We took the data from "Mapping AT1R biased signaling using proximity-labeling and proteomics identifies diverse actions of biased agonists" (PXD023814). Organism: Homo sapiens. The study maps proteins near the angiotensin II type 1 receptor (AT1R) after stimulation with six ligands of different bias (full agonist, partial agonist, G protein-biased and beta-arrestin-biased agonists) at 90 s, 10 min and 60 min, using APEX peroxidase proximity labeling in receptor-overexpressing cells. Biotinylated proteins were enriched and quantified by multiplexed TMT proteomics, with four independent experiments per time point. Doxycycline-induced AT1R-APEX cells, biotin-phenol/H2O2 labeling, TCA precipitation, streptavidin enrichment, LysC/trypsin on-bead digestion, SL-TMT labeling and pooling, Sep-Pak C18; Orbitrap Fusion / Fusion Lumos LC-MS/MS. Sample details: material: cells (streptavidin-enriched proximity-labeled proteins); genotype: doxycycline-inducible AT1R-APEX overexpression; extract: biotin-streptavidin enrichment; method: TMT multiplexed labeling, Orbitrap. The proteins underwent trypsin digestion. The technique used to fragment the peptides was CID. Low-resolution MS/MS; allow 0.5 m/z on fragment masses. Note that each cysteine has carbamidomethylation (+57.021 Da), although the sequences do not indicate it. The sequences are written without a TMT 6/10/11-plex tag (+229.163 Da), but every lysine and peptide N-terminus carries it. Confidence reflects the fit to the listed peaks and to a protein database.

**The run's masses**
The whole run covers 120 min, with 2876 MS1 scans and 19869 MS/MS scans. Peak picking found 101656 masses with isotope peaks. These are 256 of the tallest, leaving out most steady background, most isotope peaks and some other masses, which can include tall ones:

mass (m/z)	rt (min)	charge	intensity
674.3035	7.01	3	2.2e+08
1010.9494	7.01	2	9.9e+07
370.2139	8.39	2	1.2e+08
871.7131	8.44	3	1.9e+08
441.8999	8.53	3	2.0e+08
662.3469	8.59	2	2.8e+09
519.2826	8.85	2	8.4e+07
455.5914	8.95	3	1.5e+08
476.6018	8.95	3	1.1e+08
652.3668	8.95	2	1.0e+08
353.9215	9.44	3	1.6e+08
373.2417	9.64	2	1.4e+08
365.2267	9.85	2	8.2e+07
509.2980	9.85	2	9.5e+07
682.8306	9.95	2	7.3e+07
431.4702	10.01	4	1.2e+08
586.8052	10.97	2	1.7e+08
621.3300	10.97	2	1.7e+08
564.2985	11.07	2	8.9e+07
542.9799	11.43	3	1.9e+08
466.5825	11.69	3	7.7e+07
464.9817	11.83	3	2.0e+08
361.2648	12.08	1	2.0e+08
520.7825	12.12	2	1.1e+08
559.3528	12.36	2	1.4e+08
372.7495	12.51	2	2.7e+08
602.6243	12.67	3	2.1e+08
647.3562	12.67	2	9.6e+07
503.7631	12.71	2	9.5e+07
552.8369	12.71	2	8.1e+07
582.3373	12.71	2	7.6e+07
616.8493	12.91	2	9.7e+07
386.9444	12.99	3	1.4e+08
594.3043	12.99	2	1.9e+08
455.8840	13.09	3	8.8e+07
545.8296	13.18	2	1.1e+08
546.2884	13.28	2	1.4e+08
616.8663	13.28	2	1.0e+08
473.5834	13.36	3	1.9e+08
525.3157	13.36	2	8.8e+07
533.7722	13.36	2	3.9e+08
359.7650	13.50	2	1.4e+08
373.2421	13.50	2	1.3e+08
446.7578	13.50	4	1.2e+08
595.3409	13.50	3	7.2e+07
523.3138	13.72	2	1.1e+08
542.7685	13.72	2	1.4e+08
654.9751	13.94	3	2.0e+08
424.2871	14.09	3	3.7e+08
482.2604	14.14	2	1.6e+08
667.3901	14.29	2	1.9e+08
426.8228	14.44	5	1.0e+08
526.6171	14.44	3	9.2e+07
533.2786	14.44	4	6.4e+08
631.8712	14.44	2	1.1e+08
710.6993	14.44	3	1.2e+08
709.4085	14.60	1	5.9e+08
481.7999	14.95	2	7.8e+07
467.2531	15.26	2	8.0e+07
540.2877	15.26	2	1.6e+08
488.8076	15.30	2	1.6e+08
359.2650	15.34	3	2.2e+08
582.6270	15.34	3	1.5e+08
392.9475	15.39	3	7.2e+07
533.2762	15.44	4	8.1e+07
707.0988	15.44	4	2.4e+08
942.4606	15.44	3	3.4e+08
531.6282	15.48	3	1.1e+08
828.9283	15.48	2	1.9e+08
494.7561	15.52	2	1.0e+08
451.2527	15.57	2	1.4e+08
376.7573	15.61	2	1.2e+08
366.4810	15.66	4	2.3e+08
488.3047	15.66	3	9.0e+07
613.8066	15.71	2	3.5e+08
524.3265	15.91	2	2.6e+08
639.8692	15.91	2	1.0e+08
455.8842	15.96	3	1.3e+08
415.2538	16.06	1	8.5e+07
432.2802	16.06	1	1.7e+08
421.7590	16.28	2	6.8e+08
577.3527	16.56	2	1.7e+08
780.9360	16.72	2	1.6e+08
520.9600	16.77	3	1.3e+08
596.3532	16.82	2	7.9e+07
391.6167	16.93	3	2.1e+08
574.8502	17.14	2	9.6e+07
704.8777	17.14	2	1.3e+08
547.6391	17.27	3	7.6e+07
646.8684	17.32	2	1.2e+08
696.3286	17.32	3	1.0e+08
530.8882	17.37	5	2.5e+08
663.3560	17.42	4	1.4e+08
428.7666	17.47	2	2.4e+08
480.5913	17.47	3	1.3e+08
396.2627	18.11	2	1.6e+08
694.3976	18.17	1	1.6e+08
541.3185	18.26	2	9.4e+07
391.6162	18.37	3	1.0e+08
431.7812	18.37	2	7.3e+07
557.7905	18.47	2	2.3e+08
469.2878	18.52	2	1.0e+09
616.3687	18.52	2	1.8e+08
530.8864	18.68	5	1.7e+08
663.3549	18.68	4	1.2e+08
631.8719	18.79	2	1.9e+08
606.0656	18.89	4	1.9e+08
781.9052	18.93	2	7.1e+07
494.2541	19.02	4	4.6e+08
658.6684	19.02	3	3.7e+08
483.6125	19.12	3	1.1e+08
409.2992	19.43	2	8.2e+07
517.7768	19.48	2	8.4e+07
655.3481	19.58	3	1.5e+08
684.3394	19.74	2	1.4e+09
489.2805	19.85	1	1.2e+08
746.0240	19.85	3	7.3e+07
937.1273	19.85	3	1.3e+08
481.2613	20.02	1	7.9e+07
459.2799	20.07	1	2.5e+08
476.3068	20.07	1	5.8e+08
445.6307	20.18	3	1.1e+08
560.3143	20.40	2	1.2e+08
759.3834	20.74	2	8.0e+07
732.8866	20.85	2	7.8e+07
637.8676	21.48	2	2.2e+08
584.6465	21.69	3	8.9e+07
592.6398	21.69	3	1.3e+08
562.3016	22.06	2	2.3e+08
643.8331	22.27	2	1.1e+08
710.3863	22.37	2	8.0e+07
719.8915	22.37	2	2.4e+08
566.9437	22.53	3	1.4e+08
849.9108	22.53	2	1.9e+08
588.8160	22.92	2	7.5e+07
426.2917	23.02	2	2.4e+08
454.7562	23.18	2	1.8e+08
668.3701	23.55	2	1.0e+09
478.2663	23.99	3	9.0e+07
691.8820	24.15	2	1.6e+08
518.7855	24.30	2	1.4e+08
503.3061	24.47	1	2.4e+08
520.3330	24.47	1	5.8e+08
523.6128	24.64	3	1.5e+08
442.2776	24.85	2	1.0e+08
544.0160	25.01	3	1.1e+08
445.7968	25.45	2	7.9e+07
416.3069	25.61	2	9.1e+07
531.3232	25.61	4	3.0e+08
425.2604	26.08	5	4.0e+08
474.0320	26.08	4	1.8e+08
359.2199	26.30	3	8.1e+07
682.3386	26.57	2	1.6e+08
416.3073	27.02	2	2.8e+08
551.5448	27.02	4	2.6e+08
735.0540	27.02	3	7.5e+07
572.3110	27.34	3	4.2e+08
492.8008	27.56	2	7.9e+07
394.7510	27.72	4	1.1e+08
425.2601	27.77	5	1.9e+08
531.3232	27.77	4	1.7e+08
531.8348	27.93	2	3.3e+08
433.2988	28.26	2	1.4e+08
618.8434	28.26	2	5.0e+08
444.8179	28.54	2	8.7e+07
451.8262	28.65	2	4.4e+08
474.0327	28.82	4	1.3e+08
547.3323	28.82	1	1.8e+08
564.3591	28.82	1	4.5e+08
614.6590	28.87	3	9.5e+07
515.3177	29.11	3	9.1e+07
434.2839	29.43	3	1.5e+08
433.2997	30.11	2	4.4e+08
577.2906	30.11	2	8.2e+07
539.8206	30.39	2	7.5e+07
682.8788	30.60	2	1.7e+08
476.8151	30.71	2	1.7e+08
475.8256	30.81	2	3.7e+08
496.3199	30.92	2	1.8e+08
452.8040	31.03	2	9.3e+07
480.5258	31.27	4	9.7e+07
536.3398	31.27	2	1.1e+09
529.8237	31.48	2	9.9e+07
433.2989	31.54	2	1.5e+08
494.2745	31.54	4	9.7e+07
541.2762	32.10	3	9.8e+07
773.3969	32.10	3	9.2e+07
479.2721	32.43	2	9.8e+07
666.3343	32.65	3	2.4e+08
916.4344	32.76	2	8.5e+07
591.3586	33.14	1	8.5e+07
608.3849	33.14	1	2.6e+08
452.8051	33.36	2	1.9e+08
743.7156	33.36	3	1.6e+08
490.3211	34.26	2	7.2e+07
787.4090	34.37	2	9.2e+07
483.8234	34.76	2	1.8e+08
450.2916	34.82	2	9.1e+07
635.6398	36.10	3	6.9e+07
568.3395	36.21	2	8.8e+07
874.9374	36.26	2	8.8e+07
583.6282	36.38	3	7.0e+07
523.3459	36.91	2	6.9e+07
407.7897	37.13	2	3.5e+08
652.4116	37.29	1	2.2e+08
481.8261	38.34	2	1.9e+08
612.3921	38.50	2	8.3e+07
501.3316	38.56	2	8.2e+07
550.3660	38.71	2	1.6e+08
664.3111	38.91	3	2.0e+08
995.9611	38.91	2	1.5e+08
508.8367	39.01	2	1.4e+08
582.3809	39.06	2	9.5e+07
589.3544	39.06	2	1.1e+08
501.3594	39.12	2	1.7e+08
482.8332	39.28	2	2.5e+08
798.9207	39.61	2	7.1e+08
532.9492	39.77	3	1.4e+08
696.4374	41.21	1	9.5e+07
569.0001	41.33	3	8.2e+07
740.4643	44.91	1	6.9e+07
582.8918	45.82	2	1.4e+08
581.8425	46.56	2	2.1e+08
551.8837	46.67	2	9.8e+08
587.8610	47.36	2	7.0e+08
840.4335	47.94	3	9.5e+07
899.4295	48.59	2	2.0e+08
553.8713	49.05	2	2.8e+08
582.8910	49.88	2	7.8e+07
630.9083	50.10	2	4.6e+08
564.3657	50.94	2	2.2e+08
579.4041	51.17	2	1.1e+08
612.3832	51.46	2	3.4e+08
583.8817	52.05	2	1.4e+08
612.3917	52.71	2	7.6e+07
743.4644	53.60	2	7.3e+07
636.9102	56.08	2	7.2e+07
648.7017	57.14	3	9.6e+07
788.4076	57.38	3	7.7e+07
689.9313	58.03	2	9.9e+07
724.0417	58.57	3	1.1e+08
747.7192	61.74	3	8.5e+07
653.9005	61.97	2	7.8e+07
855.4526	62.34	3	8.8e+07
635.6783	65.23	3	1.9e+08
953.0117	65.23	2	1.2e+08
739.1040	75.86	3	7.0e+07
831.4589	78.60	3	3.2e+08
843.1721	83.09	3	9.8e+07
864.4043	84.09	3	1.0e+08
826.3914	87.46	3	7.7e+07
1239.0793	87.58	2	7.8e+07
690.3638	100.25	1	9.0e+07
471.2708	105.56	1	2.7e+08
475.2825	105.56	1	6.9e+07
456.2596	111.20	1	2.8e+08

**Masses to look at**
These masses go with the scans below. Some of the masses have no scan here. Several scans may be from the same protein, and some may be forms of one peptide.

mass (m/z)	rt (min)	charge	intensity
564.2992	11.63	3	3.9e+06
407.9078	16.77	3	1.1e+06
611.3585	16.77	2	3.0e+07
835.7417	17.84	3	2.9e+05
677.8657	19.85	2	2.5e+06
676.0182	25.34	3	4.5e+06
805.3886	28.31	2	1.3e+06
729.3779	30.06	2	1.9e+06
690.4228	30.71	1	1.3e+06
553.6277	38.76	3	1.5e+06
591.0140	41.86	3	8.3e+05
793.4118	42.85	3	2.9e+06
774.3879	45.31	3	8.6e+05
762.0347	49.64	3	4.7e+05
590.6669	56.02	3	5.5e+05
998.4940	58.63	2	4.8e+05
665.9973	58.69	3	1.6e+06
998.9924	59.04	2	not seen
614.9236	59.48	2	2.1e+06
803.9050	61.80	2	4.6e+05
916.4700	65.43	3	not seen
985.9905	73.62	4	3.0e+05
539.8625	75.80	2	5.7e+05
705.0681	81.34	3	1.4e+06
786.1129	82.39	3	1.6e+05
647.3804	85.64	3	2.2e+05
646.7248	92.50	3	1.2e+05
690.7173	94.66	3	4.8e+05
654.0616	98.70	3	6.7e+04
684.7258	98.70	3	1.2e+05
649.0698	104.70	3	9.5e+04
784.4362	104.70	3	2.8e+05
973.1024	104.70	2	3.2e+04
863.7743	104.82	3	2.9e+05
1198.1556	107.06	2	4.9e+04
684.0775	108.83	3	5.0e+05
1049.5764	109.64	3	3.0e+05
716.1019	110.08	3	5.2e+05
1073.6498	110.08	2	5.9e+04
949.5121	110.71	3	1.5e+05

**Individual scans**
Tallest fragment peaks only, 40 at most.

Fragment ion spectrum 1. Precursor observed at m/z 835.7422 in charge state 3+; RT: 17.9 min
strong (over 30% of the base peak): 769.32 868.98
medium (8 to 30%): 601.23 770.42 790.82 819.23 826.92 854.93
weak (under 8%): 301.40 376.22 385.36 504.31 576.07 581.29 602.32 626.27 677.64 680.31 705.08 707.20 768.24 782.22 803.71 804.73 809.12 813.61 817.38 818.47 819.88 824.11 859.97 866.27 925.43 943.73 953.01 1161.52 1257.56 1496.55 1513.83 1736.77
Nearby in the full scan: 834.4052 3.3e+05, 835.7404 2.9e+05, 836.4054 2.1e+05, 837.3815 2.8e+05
Candidate: QGSEHTYESCGDGVPAPQK 99%
Protein: Ubiquitin carboxyl-terminal hydrolase 36 (USP36, Q9P275)
Annotation: {"y3^2+": 301.40, "y1": 376.22, "y5^2+": 385.36, "y2": 504.31, "b8^2+": 581.29, "y3": 601.23, "y3 13C": 602.32, "b5": 768.24, "y5": 769.32, "y5 13C": 770.42, "b12^2+": 790.82, "b13^2+ or y13^2+": 819.23, "b14-18^2+": 859.97, "b14^2+": 868.98, "y7": 925.43, "b16-18^2+": 943.73, "b16^2+": 953.01, "b8": 1161.52, "y10": 1257.56, "b14": 1736.77}

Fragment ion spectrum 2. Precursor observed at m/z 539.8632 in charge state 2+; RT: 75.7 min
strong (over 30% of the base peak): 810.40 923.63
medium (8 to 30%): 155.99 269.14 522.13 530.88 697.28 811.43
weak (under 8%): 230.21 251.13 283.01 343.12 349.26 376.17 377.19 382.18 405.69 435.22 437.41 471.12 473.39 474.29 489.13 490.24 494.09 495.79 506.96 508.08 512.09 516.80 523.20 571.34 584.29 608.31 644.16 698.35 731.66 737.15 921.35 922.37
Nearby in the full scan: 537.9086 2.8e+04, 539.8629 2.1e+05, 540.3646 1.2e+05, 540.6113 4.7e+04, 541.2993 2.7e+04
Candidate: LQLLLLH 99%
Protein: Utrophin (UTRN, P46939) (or a close relative)
Annotation: {"y1": 155.99, "y2-18": 251.13, "y2": 269.14, "b1": 343.12, "y3": 382.18, "b2": 471.12, "precursor-18^2+": 530.88, "b3": 584.29, "b4": 697.28, "b4 13C": 698.35, "b5": 810.40, "b5 13C": 811.43, "b6": 923.63}

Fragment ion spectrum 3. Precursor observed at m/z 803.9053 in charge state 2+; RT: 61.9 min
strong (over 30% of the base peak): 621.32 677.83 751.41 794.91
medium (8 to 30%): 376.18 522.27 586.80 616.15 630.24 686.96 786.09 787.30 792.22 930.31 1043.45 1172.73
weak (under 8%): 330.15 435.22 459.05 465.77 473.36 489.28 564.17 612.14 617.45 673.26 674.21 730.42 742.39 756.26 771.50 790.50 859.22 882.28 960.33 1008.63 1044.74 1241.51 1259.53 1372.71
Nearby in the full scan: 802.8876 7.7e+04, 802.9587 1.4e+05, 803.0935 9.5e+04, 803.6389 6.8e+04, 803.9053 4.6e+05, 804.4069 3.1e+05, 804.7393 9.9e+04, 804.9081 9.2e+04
Candidate: TDAVNEALESLES 99%
Protein: Utrophin (UTRN, P46939)
Annotation: {"y3-18": 330.15, "y4": 435.22, "a3": 489.28, "y5": 564.17, "b4": 616.15, "precursor-18^2+": 794.91, "b7": 930.31, "b8": 1043.45, "b9": 1172.73, "b10-18": 1241.51, "b11": 1372.71}

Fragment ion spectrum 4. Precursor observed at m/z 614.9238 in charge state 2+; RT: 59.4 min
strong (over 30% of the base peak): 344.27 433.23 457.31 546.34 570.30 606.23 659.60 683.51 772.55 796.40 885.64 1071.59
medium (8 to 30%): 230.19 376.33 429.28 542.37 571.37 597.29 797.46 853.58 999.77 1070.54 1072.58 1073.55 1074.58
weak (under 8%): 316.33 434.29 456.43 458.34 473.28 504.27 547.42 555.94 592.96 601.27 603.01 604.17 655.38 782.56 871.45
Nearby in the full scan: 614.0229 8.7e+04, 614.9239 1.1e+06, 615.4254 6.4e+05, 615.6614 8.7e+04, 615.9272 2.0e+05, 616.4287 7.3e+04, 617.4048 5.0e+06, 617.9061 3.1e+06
Candidate: NLLILGK 90%; alternatively NLLLLGK 5%
Protein: Tyrosine-protein kinase Mer (MERTK, Q12866) (or a close relative)
Annotation (first sequence): {"a1": 316.33, "b1": 344.27, "y1": 376.33, "a2": 429.28, "y2": 433.23, "y2 13C": 434.29, "b2": 457.31, "b2 13C": 458.34, "a3": 542.37, "y3": 546.34, "y3 13C": 547.42, "b3": 570.30, "b3 13C": 571.37, "precursor-18^2+": 606.23, "a4": 655.38, "y4": 659.60, "b4": 683.51, "y5": 772.55, "b6": 853.58, "y6": 885.64}

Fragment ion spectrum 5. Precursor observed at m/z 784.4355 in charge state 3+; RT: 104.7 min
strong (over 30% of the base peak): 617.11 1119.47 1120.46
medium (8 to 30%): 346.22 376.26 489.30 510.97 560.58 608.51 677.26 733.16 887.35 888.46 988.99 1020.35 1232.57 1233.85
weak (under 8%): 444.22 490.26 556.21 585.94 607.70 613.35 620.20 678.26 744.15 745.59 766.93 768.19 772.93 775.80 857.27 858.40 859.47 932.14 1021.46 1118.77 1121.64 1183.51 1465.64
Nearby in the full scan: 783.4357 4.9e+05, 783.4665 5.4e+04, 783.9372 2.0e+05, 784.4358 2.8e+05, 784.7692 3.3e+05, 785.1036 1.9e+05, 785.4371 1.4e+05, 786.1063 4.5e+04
Candidate: TSWPDFGVPFTPIGMLK 99%
Protein: Receptor-type tyrosine-protein phosphatase alpha (PTPRA, P18433) (or a close relative)
Annotation: {"y1": 376.26, "y6^2+": 444.22, "y2": 489.30, "y2 13C": 490.26, "b7^2+": 510.97, "b8^2+": 560.58, "y9-18^2+": 607.70, "b9^2+ or y9-17^2+": 608.51, "y9^2+": 617.11, "y3": 620.20, "y4": 677.26, "y4 13C": 678.26, "b11^2+": 733.16, "y12^2+": 768.19, "b14-18^2+": 857.27, "y6": 887.35, "b15^2+": 932.14, "b16^2+": 988.99, "b7": 1020.35, "b8": 1119.47, "y9": 1232.57}

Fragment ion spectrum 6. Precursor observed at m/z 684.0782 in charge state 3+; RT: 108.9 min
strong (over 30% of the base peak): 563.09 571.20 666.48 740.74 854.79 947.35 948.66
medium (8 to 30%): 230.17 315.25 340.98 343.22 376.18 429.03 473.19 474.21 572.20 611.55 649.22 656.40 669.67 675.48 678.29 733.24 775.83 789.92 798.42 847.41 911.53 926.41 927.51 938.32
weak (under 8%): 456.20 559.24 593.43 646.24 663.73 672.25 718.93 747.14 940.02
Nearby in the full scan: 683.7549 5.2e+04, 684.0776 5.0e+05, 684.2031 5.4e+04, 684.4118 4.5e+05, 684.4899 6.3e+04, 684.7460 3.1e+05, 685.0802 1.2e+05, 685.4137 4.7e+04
Candidate: none found

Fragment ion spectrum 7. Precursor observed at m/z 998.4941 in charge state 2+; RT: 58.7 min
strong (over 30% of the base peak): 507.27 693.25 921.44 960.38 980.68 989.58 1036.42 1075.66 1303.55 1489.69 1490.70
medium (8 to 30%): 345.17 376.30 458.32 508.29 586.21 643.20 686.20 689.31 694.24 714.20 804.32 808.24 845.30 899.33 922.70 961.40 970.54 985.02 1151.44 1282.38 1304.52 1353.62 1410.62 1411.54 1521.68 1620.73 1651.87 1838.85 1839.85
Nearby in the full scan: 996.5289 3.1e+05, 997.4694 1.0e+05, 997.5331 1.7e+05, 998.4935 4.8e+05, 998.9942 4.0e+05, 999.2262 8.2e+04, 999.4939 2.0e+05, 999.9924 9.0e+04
Candidate: DLQGAMDDLDADMK 99%
Protein: Utrophin (UTRN, P46939)
Annotation: {"b1": 345.17, "y1": 376.30, "b2": 458.32, "y2": 507.27, "y2 13C": 508.29, "b3": 586.21, "b4": 643.20, "a5": 686.20, "y4": 693.25, "y4 13C": 694.24, "b5": 714.20, "y5": 808.24, "b6": 845.30, "y6": 921.44, "b7": 960.38, "b7 13C": 961.40, "precursor-18^2+": 989.58, "y7": 1036.42, "b8": 1075.66, "y8": 1151.44, "y9": 1282.38, "b10": 1303.55, "b10 13C": 1304.52, "y10": 1353.62, "y11": 1410.62, "y11 13C": 1411.54, "b12": 1489.69, "b12 13C": 1490.70, "y12-17": 1521.68, "b13": 1620.73, "y13": 1651.87}

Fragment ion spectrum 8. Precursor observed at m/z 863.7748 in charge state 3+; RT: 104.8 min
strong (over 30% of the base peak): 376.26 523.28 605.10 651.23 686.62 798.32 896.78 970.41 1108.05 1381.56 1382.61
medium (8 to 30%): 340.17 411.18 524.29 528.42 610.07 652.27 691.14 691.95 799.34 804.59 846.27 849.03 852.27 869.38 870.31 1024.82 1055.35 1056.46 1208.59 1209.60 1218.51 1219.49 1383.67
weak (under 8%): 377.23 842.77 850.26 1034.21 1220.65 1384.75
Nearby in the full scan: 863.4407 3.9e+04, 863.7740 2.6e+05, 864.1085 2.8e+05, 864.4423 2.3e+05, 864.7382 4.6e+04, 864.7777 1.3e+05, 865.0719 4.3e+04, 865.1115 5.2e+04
Candidate: FGCFQWYYPELAFQFK 99%
Protein: Protein XRP2 (RP2, O75695)
Annotation: {"y1": 376.26, "y2": 523.28, "y2 13C": 524.29, "b6^2+": 528.42, "y8^2+": 605.10, "y3": 651.23, "y3 13C": 652.27, "y9^2+": 686.62, "b8^2+": 691.14, "y4": 798.32, "y4 13C": 799.34, "b10^2+": 804.59, "b5 or y5": 869.38, "b12^2+": 896.78, "b13^2+": 970.41, "b14-18^2+": 1024.82, "b14^2+": 1034.21, "b6": 1055.35, "b6 13C": 1056.46, "y8": 1208.59, "b7": 1218.51, "b8": 1381.56}

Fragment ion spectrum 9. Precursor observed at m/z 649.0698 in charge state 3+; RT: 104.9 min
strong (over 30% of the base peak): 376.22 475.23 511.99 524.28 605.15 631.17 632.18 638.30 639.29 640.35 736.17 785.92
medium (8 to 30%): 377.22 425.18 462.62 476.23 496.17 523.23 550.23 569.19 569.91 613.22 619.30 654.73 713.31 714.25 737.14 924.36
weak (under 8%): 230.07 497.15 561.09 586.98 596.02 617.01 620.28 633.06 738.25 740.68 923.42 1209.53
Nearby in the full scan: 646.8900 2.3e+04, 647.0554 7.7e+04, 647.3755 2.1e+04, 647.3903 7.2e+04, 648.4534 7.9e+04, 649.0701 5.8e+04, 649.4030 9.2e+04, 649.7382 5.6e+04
Candidate: LLWAPLVDAVYVK 99%
Protein: Acetyl-coenzyme A transporter 1 (SLC33A1, O00400)
Annotation: {"y1": 376.22, "y1 13C": 377.22, "y6^2+ or b6^2+": 462.62, "y2": 475.23, "y2 13C": 476.23, "b7^2+ or y7^2+": 511.99, "b8^2+": 569.19, "b9-18^2+": 596.02, "b9^2+": 605.15, "y9^2+": 617.01, "y3": 638.30, "y3 13C": 639.29, "b10^2+": 654.73, "b4": 713.31, "b11^2+": 736.17, "b12^2+": 785.92}

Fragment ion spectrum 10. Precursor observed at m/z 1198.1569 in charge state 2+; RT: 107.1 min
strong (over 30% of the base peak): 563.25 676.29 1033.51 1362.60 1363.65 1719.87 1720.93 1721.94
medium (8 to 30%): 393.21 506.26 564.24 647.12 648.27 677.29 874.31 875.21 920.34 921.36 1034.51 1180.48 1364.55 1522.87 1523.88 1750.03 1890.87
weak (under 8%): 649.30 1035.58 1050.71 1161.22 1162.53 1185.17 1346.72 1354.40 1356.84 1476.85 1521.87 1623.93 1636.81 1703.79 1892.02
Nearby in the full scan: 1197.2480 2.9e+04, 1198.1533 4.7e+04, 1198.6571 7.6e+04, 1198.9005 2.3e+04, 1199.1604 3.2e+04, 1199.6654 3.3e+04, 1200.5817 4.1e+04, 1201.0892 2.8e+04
Candidate: YIGLPFIPYLDNLPNFNR 90%
Protein: Eukaryotic peptide chain release factor GTP-binding subunit ERF3A (GSPT1, P15170)
Annotation: {"b1": 393.21, "b2": 506.26, "b3": 563.25, "b3 13C": 564.24, "y5": 647.12, "a4": 648.27, "b4": 676.29, "b4 13C": 677.29, "y7": 874.31, "y7 13C": 875.21, "b6": 920.34, "b7": 1033.51, "b7 13C": 1034.51, "y11": 1362.60, "b11": 1521.87, "y14": 1719.87, "a13": 1720.93}

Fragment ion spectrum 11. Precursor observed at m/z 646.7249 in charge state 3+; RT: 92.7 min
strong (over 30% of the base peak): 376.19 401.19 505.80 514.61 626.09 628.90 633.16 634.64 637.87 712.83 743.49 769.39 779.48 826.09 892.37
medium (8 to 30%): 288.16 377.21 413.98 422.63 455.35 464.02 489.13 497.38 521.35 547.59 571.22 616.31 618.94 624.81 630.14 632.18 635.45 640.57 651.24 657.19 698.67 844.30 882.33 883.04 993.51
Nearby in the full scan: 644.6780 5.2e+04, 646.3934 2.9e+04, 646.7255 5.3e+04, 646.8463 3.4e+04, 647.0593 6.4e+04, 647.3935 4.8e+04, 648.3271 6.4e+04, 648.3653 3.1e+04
Candidate: AITEVTTTLQHILIR 99%
Protein: FERM, ARHGEF and pleckstrin domain-containing protein 2 (FARP2, O94887)
Annotation: {"y2": 288.16, "y3": 401.19, "b8-18^2+ or y4": 514.61, "y9^2+": 547.59, "b9-18^2+": 571.22, "a4": 616.31, "y5": 651.24, "b11^2+ or y12^2+": 712.83, "b5": 743.49, "b12^2+": 769.39, "y6": 779.48, "b13^2+": 826.09, "b6": 844.30, "b14^2+": 882.33, "y7": 892.37, "y8": 993.51}

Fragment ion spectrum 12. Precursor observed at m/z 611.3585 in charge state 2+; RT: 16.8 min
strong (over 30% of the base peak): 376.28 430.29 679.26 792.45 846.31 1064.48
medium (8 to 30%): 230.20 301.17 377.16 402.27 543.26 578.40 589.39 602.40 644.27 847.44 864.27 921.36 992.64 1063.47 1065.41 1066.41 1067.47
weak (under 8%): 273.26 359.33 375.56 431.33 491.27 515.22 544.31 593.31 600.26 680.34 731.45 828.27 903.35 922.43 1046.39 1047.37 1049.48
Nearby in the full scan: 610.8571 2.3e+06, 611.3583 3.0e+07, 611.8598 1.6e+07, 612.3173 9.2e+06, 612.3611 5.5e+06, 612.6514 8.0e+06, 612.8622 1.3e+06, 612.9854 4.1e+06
Candidate: AELTSDK 99%
Protein: Syndecan-2 (SDC2, P34741)
Annotation: {"a1": 273.26, "b1": 301.17, "y1-17": 359.33, "y1": 376.28, "y1 13C": 377.16, "a2": 402.27, "b2": 430.29, "b2 13C": 431.33, "y2": 491.27, "a3": 515.22, "b3": 543.26, "b3 13C": 544.31, "y3": 578.40, "precursor-18^2+": 602.40, "b4": 644.27, "y4": 679.26, "y4 13C": 680.34, "b5": 731.45, "y5": 792.45, "b6-18": 828.27, "b6": 846.31, "b6 13C": 847.44, "y6-18": 903.35, "y6": 921.36, "y6 13C": 922.43}

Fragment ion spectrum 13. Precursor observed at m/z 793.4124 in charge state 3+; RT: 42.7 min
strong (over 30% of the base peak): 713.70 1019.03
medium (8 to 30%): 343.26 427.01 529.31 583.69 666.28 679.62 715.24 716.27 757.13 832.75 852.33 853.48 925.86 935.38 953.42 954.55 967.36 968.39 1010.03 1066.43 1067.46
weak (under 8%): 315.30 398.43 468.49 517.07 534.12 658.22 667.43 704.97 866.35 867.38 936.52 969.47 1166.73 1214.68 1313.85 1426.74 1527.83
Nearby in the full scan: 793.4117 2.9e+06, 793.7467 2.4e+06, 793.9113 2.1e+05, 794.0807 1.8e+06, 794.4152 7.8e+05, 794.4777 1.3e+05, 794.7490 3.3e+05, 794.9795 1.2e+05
Candidate: LPPEEASPYVVDHGESGPLR 99%
Protein: Protein transport protein Sec24C (SEC24C, P53992)
Annotation: {"a1": 315.30, "b1": 343.26, "y5": 529.31, "y10^2+": 534.12, "y11^2+": 583.69, "y6": 658.22, "b4": 666.28, "b4 13C": 667.43, "y19^3+": 679.62, "y13^2+": 713.70, "y7": 715.24, "y7 13C": 716.27, "y14^2+": 757.13, "b13^2+": 832.75, "y8": 852.33, "y8 13C": 853.48, "b6": 866.35, "b15^2+": 925.86, "b7-18": 935.38, "b7-18 13C": 936.52, "b7": 953.42, "y9": 967.36, "y9 13C": 968.39, "y10": 1066.43}

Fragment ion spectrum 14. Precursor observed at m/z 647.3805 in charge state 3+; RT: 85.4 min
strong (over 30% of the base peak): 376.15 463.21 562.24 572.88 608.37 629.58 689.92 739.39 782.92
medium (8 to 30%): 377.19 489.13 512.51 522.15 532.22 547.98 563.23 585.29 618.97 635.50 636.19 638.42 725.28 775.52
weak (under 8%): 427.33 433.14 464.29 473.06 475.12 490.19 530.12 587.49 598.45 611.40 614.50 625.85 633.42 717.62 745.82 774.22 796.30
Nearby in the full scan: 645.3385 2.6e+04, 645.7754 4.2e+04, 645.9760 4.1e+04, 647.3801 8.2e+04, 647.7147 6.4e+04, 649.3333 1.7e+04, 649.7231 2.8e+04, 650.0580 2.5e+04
Candidate: EVFNILQAAYVSK 99%
Protein: Hepatocyte growth factor receptor (MET, P08581)
Annotation: {"y1": 376.15, "y1 13C": 377.19, "y2": 463.21, "y3": 562.24, "y3 13C": 563.23, "b8^2+": 572.88, "b9^2+": 608.37, "y9^2+": 611.40, "b10^2+": 689.92, "y4": 725.28, "b11^2+": 739.39, "b12^2+": 782.92, "y5": 796.30}

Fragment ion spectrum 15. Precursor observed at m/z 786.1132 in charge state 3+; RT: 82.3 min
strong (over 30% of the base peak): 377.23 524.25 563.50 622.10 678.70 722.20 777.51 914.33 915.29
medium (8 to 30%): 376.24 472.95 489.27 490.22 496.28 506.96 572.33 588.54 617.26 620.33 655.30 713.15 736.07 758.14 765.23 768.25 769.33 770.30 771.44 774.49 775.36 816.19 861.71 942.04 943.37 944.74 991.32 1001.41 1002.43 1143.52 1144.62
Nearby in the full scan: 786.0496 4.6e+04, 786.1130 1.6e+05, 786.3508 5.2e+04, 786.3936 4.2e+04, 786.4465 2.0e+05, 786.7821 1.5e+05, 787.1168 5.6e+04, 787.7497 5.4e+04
Candidate: MNIQNISIVLSPTVQISNR 90%
Protein: RalA-binding protein 1 (RALBP1, Q15311)
Annotation: {"y3": 376.24, "y4": 489.27, "y5": 617.26, "b9^2+": 622.10, "b10^2+": 678.70, "b11^2+": 722.20, "b12^2+": 770.30, "y8": 914.33, "b6": 943.37, "b16^2+": 991.32, "y9": 1001.41, "b8": 1143.52, "b8 13C": 1144.62}

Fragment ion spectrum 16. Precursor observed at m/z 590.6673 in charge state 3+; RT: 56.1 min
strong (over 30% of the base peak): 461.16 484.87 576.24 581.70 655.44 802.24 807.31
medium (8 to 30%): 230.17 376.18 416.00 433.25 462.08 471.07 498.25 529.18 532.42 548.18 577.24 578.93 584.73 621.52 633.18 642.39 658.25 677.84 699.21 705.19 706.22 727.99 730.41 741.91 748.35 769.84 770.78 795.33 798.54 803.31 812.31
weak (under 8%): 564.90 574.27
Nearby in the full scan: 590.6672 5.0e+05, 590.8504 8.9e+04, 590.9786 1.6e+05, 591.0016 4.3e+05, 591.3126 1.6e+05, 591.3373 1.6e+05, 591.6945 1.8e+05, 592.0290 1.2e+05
Candidate: WLLGLRPEDTAGGR 99%
Protein: Metal transporter CNNM1 (CNNM1, Q9NRU3)
Annotation: {"b1": 416.00, "y5": 461.16, "y5 13C": 462.08, "b6^2+": 484.87, "b2": 529.18, "y11^2+": 564.90, "y6": 576.24, "y6 13C": 577.24, "precursor-18^3+": 584.73, "y12^2+": 621.52, "b3": 642.39, "b9^2+": 655.44, "y13^2+": 677.84, "b4": 699.21, "y7": 705.19, "b12^2+": 769.84, "b13^2+": 798.54, "y8": 802.24, "y8 13C": 803.31, "b5": 812.31}

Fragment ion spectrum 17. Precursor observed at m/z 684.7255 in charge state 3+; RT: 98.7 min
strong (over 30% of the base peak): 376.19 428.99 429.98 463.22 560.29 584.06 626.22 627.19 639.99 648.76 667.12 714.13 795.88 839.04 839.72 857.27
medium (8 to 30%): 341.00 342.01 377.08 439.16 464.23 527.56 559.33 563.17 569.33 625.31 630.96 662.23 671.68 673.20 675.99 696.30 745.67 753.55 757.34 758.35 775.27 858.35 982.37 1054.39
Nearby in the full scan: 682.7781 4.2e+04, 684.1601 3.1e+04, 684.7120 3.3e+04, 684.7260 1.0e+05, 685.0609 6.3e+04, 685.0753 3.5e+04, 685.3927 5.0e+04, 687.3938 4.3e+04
Candidate: LQLCLPVLEMYSK 99%
Protein: Exocyst complex component 6 (EXOC6, Q8TAG9)
Annotation: {"y1": 376.19, "y1 13C": 377.08, "y2": 463.22, "y2 13C": 464.23, "b7^2+": 527.56, "b8^2+": 584.06, "y3": 626.22, "b9^2+": 648.76, "b10^2+": 714.13, "y4": 757.34, "b11^2+": 795.88, "b12^2+": 839.04, "b5": 857.27, "b5 13C": 858.35, "y6-17": 982.37}

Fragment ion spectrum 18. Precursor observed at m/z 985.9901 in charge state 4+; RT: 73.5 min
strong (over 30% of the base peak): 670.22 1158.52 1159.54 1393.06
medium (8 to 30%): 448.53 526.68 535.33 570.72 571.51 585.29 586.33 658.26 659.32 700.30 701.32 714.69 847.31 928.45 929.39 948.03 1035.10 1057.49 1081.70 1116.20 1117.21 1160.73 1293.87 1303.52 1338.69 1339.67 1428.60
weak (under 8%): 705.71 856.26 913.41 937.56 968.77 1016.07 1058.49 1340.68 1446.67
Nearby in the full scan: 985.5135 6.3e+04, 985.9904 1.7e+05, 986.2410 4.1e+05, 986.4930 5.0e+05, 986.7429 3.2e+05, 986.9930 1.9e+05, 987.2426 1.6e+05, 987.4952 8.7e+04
Candidate: AEPMPSASSAPPASSLYSSPVNSSAPLAEDIDPELAR 90%
Protein: Hepatocyte growth factor-regulated tyrosine kinase substrate (HGS, O14964)
Annotation: {"y5": 585.29, "y5 13C": 586.33, "b4": 658.26, "b4 13C": 659.32, "y12^2+": 670.22, "y6": 700.30, "y6 13C": 701.32, "b7": 913.41, "y8": 928.45, "b17^2+": 937.56, "y9": 1057.49, "y9 13C": 1058.49, "y21^2+": 1116.20, "b10": 1158.52, "b10 13C": 1159.54, "y12": 1338.69, "y12 13C": 1339.67}

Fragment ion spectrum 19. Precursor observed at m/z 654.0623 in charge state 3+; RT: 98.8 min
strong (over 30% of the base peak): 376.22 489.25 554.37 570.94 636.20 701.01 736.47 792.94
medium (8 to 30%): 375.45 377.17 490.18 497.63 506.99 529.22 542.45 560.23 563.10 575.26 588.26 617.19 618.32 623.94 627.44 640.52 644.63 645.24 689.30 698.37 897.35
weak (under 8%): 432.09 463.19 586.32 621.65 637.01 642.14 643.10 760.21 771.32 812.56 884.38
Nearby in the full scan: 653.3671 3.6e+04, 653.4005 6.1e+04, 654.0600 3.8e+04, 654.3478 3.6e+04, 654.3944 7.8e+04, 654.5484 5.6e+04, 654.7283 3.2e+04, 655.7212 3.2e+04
Candidate: VFVPVIQAGMEALK 99%
Protein: Protein transport protein Sec24C (SEC24C, P53992)
Annotation: {"y1": 376.22, "y1 13C": 377.17, "y2": 489.25, "y2 13C": 490.18, "b7^2+": 506.99, "b8^2+": 542.45, "y3": 560.23, "b9^2+": 570.94, "b3": 575.26, "y9-18^2+": 586.32, "b10-18^2+": 627.44, "b10^2+": 636.20, "y10^2+": 645.24, "y4": 689.30, "b11^2+": 701.01, "b12^2+": 736.47, "b5": 771.32, "b13^2+": 792.94, "b6": 884.38}

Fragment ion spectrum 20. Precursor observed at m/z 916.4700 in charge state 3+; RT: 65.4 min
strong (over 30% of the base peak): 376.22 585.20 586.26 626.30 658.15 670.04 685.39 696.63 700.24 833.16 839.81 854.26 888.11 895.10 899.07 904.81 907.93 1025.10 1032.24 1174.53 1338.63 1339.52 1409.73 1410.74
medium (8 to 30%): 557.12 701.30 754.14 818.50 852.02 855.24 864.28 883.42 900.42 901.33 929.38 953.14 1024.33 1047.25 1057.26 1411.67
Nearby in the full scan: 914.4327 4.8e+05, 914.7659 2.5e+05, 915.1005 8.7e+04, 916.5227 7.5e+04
Compared with scan 18, this peptide measures about 1193.54 Da lighter. Shared peaks include scan 18's y5, y6, y9 and y12^2+.
Candidate: SSLYSSPVNSSAPLAEDIDPELAR 90%
Protein: Hepatocyte growth factor-regulated tyrosine kinase substrate (HGS, O14964)
Annotation: {"a2": 376.22, "y5": 585.20, "y5 13C": 586.26, "y12^2+": 670.04, "y6": 700.24, "y6 13C": 701.30, "b13^2+": 754.14, "b6": 854.26, "b6 13C": 855.24, "y17^2+": 899.07, "b16-18^2+": 901.33, "b18^2+": 1024.33, "y9": 1057.26, "y12 or b11": 1338.63, "y13 or b12": 1409.73}

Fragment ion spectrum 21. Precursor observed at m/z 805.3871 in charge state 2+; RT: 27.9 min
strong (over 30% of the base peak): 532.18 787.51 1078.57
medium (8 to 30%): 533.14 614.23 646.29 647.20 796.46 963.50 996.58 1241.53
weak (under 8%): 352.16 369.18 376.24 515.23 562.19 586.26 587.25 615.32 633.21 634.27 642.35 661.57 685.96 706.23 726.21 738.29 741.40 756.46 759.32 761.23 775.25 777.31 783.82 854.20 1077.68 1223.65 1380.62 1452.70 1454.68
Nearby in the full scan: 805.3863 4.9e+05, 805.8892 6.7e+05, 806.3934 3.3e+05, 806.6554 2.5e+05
Candidate: PATDSFDDYPPR 80%
Protein: Eukaryotic translation initiation factor 4B (EIF4B, P23588), if the peptide is right
Annotation: {"y3-17": 352.16, "y3": 369.18, "y4-17": 515.23, "y4": 532.18, "y4 13C": 533.14, "a4": 586.26, "b4": 614.23, "b4 13C": 615.32, "y11^2+": 642.35, "y5": 647.20, "precursor-18^2+": 796.46, "b7": 963.50, "y8": 996.58, "b8": 1078.57, "b9-18": 1223.65, "b9": 1241.53}

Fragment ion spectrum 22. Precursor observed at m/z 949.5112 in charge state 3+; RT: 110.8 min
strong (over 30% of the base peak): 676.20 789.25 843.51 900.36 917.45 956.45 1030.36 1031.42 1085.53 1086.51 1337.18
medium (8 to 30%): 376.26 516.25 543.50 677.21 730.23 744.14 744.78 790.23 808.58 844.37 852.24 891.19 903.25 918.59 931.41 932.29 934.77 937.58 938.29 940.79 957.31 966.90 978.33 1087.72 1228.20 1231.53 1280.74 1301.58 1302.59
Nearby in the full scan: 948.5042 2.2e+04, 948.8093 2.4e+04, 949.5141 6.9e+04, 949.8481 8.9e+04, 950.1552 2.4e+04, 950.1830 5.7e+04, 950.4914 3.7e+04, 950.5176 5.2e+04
Candidate: ATSQLLLETDWESILQICDLIR 90%
Protein: Hepatocyte growth factor-regulated tyrosine kinase substrate (HGS, O14964)
Annotation: {"y4": 516.25, "y5": 676.20, "y5 13C": 677.21, "b5": 730.23, "b11^2+": 744.78, "y6": 789.25, "y6 13C": 790.23, "b6 or b13-18^2+": 843.51, "b13^2+": 852.24, "y7": 917.45, "y7 13C": 918.59, "b7": 956.45, "y8": 1030.36, "y8 13C": 1031.42, "b8": 1085.53, "b17^2+": 1086.51, "b10": 1301.58, "b10 13C": 1302.59, "b21^2+": 1337.18}

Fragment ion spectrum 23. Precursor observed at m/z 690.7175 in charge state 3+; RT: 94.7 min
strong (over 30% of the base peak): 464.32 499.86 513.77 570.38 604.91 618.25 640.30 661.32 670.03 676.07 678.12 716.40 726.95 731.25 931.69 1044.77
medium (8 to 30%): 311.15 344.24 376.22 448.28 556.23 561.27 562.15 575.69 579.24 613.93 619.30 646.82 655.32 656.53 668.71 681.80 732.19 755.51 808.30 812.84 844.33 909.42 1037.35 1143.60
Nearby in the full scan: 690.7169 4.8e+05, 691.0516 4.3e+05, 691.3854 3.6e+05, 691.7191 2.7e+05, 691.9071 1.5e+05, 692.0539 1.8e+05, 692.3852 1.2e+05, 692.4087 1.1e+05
Candidate: DFSHPNVLSLLGICLR 99%
Protein: Hepatocyte growth factor receptor (MET, P08581)
Annotation: {"y3": 448.28, "a2 or b6^2+": 464.32, "b8^2+": 570.38, "b3": 579.24, "b9-18^2+": 604.91, "b9^2+": 613.93, "y5": 618.25, "y5 13C": 619.30, "b10-18^2+": 661.32, "y12^2+": 678.12, "b4": 716.40, "b11^2+": 726.95, "y6": 731.25, "y6 13C": 732.19, "b12^2+": 755.51, "y7": 844.33, "b6-18": 909.42, "y8": 931.69, "y9": 1044.77, "y10": 1143.60}

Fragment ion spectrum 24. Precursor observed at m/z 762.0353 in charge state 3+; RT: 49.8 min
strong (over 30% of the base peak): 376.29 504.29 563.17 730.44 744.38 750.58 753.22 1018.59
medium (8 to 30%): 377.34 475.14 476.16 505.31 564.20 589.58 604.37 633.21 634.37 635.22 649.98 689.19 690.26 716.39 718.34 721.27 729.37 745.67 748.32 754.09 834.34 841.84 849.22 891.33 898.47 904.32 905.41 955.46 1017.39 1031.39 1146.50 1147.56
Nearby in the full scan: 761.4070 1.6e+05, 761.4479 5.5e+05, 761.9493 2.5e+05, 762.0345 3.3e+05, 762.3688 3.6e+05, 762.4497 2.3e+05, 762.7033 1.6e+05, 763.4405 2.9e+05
Candidate: DMSPPFICEETDEQK 99%
Protein: EH domain-binding protein 1 (EHBP1, Q8NDI1)
Annotation: {"y1": 376.29, "y1 13C": 377.34, "y2": 504.29, "y2 13C": 505.31, "b3": 563.17, "b3 13C": 564.20, "y3": 633.21, "b10^2+": 718.34, "y4": 748.32, "y5": 849.22, "b13^2+": 891.33, "b6": 904.32, "b6 13C": 905.41, "b7": 1017.39}

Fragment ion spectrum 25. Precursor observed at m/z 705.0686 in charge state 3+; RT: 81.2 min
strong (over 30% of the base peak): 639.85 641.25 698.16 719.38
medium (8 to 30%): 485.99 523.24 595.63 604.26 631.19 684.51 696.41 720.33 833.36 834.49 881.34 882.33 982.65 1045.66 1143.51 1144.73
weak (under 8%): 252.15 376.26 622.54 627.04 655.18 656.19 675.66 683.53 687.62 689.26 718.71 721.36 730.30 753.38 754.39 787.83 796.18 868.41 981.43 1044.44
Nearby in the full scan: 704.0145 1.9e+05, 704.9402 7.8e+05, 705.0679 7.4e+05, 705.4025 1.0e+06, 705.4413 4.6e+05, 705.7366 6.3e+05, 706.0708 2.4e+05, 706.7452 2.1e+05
Candidate: YFDLIYVHNPVFK 99%
Protein: Hepatocyte growth factor receptor (MET, P08581)
Annotation: {"y1": 376.26, "y6^2+": 485.99, "y2": 523.24, "y3-18": 604.26, "b8^2+": 641.25, "b3": 655.18, "b9^2+": 698.16, "y4": 719.38, "y4 13C": 720.33, "y10^2+": 730.30, "y5": 833.36, "b5": 881.34, "b6": 1044.44, "b7": 1143.51}

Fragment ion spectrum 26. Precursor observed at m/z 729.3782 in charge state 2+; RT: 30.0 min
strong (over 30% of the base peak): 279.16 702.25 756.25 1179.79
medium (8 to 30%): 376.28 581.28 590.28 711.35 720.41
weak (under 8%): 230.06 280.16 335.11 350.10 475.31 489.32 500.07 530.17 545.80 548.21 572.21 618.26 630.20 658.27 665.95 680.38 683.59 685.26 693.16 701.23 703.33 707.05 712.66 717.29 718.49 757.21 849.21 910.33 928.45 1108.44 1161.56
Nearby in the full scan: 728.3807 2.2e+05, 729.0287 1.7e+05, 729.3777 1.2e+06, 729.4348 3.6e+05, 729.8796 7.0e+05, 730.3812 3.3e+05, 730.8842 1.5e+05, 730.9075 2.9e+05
Candidate: GVGSPEPGPTAPY 85%
Protein: Palmitoyltransferase ZDHHC5 (ZDHHC5, Q9C0B5)
Annotation: {"y2": 279.16, "y3": 350.10, "y5": 548.21, "y7": 702.25, "y7 13C": 703.33, "precursor-18^2+": 720.41, "b6": 756.25, "b6 13C": 757.21, "y9": 928.45, "b10": 1108.44, "b11-18": 1161.56, "b11": 1179.79}

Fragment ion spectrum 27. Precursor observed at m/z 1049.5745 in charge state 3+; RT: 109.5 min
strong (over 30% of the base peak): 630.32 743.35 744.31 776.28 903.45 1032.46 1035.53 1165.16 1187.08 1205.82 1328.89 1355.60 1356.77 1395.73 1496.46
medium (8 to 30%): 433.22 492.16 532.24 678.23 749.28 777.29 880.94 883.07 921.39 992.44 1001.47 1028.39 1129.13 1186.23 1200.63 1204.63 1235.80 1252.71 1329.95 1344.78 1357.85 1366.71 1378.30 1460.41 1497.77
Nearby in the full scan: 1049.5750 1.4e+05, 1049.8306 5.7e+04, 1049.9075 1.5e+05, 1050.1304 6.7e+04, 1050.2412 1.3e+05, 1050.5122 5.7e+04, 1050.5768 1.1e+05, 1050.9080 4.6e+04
Candidate: YVWAATAGGVFQSITPIEIDMIVGK with a sodium ion in place of a proton (+21.982 Da) (unlocalised) 40%
Protein: Profilin-2 (PFN2, P35080), if the peptide is right
Annotation: {"y2": 433.22, "b2": 492.16, "y3": 532.24, "b3": 678.23, "b4": 749.28, "y5": 776.28, "b6-18": 903.45, "b6": 921.39, "b7": 992.44, "b20^2+": 1186.23, "b10": 1205.82}

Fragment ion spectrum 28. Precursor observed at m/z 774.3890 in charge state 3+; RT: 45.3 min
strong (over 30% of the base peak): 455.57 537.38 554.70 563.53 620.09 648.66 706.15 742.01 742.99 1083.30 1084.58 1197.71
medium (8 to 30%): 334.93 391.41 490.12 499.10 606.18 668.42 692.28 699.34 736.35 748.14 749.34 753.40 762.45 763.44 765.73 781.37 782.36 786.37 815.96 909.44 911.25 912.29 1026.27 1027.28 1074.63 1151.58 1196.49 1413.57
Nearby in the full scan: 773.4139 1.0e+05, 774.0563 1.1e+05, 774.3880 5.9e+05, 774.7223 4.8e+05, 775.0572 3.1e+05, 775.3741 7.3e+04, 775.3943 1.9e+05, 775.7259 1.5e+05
Candidate: TSHLLQSEIGDYDETLDR 99%
Protein: FERM, ARHGEF and pleckstrin domain-containing protein 2 (FARP2, O94887)
Annotation: {"b4^2+": 334.93, "b5^2+": 391.41, "b6^2+": 455.57, "b7^2+": 499.10, "b8^2+": 563.53, "b9^2+": 620.09, "b10^2+": 648.66, "b4": 668.42, "b11^2+": 706.15, "y6": 748.14, "a5": 753.40, "b5": 781.37, "b6 or b14^2+": 909.44, "y7": 911.25, "y8": 1026.27, "y9": 1083.30, "y10": 1196.49}

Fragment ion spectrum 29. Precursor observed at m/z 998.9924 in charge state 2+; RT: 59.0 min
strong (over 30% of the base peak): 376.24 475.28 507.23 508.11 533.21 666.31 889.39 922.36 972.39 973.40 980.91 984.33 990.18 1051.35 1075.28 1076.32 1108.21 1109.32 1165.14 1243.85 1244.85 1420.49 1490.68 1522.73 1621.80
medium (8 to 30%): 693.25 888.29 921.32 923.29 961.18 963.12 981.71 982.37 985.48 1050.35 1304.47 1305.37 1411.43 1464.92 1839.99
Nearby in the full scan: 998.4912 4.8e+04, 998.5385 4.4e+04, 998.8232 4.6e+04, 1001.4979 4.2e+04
Candidate: DLQ(deam)GAMDDLDADMK 45%
Protein: Utrophin (UTRN, P46939), if the peptide is right
Annotation: {"y1": 376.24, "y2": 507.23, "y4": 693.25, "y6": 921.32, "b7": 961.18, "precursor-18^2+": 990.18, "b10": 1304.47, "b12": 1490.68, "b13": 1621.80}

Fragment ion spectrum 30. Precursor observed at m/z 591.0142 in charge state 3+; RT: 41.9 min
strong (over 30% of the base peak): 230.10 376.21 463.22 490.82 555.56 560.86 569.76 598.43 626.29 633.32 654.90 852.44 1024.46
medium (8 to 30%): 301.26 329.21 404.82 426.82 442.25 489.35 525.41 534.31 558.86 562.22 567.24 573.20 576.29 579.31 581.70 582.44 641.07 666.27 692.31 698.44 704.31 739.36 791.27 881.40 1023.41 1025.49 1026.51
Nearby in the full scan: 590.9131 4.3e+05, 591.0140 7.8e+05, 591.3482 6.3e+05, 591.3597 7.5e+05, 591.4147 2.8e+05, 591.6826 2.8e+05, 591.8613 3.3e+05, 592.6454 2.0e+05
Candidate: ISHVWQSAGISK 99%
Protein: Tyrosine-protein kinase Mer (MERTK, Q12866)
Annotation: {"y1": 376.21, "b5^2+": 426.82, "y2": 463.22, "b6^2+": 490.82, "b7-18^2+": 525.41, "b7^2+": 534.31, "b8-18^2+": 560.86, "b3": 567.24, "b8^2+": 569.76, "y3": 576.29, "b9^2+": 598.43, "y4": 633.32, "b10^2+": 654.90, "b4": 666.27, "b11^2+": 698.44, "y5": 704.31, "y6": 791.27, "b5": 852.44}

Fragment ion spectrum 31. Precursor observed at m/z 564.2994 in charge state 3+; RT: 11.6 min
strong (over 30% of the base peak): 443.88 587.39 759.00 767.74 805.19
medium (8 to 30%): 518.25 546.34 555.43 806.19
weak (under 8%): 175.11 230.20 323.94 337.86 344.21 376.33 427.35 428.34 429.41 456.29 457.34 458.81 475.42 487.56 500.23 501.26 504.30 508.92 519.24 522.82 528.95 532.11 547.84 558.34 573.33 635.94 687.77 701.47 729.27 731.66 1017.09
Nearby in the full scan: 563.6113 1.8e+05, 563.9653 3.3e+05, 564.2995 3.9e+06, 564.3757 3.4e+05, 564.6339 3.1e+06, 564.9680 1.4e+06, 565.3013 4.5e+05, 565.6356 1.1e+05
Candidate: SKPDSAEPMDR 99%
Protein: Hepatocyte growth factor receptor (MET, P08581)
Annotation: {"y1": 175.11, "b2^2+": 337.86, "b4^2+": 443.88, "y4": 518.25, "y4 13C": 519.24, "b6^2+": 522.82, "precursor-18^3+": 558.34, "b7^2+": 587.39, "b8^2+": 635.94, "y10^2+": 687.77, "b9^2+": 701.47, "b10^2+": 759.00, "y7": 805.19, "y7 13C": 806.19}

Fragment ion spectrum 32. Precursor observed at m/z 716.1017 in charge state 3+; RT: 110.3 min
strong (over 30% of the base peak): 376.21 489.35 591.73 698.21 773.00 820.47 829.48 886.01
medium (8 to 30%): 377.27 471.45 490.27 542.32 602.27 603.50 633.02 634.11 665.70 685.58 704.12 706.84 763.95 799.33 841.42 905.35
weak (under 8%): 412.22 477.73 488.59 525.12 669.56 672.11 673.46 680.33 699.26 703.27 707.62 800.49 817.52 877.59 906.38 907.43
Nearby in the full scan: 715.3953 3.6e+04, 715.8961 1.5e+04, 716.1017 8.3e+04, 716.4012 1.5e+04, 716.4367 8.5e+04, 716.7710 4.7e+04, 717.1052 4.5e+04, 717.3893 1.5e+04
Candidate: GSIGPTVLEVFNTLLK 90%
Protein: Protein EFR3 homolog A (EFR3A, Q14156)
Annotation: {"y1": 376.21, "y1 13C": 377.27, "b8^2+": 477.73, "y2": 489.35, "y2 13C": 490.27, "b9^2+": 542.32, "b10^2+": 591.73, "y3": 602.27, "b11^2+": 665.70, "b13-18^2+": 763.95, "b13^2+": 773.00, "y5": 817.52, "b14-18^2+": 820.47, "b14^2+": 829.48, "b7": 841.42, "b15^2+": 886.01}

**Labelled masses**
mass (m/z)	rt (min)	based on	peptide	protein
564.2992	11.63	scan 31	SKPDSAEPMDR	MET
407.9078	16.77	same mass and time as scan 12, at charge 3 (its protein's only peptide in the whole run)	AELTSDK	SDC2 (rests on one peptide)
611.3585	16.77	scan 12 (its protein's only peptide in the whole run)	AELTSDK	SDC2 (rests on one peptide)
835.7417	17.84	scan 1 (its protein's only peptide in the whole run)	QGSEHTYESCGDGVPAPQK	USP36 (rests on one peptide)
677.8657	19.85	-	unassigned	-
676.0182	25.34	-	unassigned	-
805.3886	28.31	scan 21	PATDSFDDYPPR (uncertain)	EIF4B, if the peptide is right
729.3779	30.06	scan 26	GVGSPEPGPTAPY	ZDHHC5
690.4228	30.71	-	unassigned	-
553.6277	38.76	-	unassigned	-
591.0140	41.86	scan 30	ISHVWQSAGISK	MERTK
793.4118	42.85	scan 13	LPPEEASPYVVDHGESGPLR	SEC24C
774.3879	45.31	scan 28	TSHLLQSEIGDYDETLDR	FARP2
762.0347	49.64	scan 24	DMSPPFICEETDEQK	EHBP1
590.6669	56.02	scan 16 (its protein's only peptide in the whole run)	WLLGLRPEDTAGGR	CNNM1 (rests on one peptide)
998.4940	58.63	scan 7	DLQGAMDDLDADMK	UTRN
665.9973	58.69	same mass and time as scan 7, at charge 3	DLQGAMDDLDADMK	UTRN
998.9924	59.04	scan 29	DLQ(deam)GAMDDLDADMK (only a guess)	UTRN, if the peptide is right
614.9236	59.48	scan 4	NLLILGK	MERTK (or a close relative)
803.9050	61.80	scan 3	TDAVNEALESLES	UTRN
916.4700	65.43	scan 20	SSLYSSPVNSSAPLAEDIDPELAR	HGS
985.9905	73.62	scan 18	AEPMPSASSAPPASSLYSSPVNSSAPLAEDIDPELAR	HGS
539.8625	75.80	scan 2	LQLLLLH	UTRN (or a close relative)
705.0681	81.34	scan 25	YFDLIYVHNPVFK	MET
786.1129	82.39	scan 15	MNIQNISIVLSPTVQISNR	RALBP1
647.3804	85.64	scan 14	EVFNILQAAYVSK	MET
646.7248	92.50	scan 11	AITEVTTTLQHILIR	FARP2
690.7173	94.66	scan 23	DFSHPNVLSLLGICLR	MET
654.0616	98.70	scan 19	VFVPVIQAGMEALK	SEC24C
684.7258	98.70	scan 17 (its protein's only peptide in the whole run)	LQLCLPVLEMYSK	EXOC6 (rests on one peptide)
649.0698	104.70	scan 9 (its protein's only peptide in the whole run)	LLWAPLVDAVYVK	SLC33A1 (rests on one peptide)
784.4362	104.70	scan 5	TSWPDFGVPFTPIGMLK	PTPRA (or a close relative)
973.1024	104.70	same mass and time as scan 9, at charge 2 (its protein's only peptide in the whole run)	LLWAPLVDAVYVK	SLC33A1 (rests on one peptide)
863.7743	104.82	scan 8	FGCFQWYYPELAFQFK	RP2
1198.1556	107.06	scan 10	YIGLPFIPYLDNLPNFNR	GSPT1
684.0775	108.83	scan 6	unassigned	-
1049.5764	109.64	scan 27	YVWAATAGGVFQSITPIEIDMIVGK and a sodium ion in place of a proton (+21.982 Da), position not fixed by the fragments (only a guess)	PFN2, if the peptide is right
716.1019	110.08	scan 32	GSIGPTVLEVFNTLLK	EFR3A
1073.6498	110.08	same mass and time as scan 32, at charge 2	GSIGPTVLEVFNTLLK	EFR3A
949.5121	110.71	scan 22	ATSQLLLETDWESILQICDLIR	HGS

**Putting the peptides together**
- Scans 2, 3 and 7: 3 peptides of Utrophin (UTRN, P46939). These scans cover residues 1266-1278, 1834-1840 and 2695-2708 of its 3433 residues. 1 of the peptides could also come from a close relative. Scan 29 may belong here too.
- Scans 4 and 30: 2 peptides of Tyrosine-protein kinase Mer (MERTK, Q12866). These scans cover residues 422-433 and 585-591 of its 999 residues. 1 of the peptides could also come from a close relative.
- Scans 11 and 28: 2 peptides of FERM, ARHGEF and pleckstrin domain-containing protein 2 (FARP2, O94887). These scans cover residues 164-181 and 715-729 of its 1054 residues.
- Scans 13 and 19: 2 peptides of Protein transport protein Sec24C (SEC24C, P53992). These scans cover residues 405-424 and 618-631 of its 1094 residues.
- Scans 14, 23, 25 and 31: 4 peptides of Hepatocyte growth factor receptor (MET, P08581). These scans cover residues 312-324, 349-359, 830-842 and 1133-1148 of its 1390 residues.
- Scans 18, 20 and 22: 3 peptides of Hepatocyte growth factor-regulated tyrosine kinase substrate (HGS, O14964). These scans cover residues 15-36 and 292-328 of its 777 residues.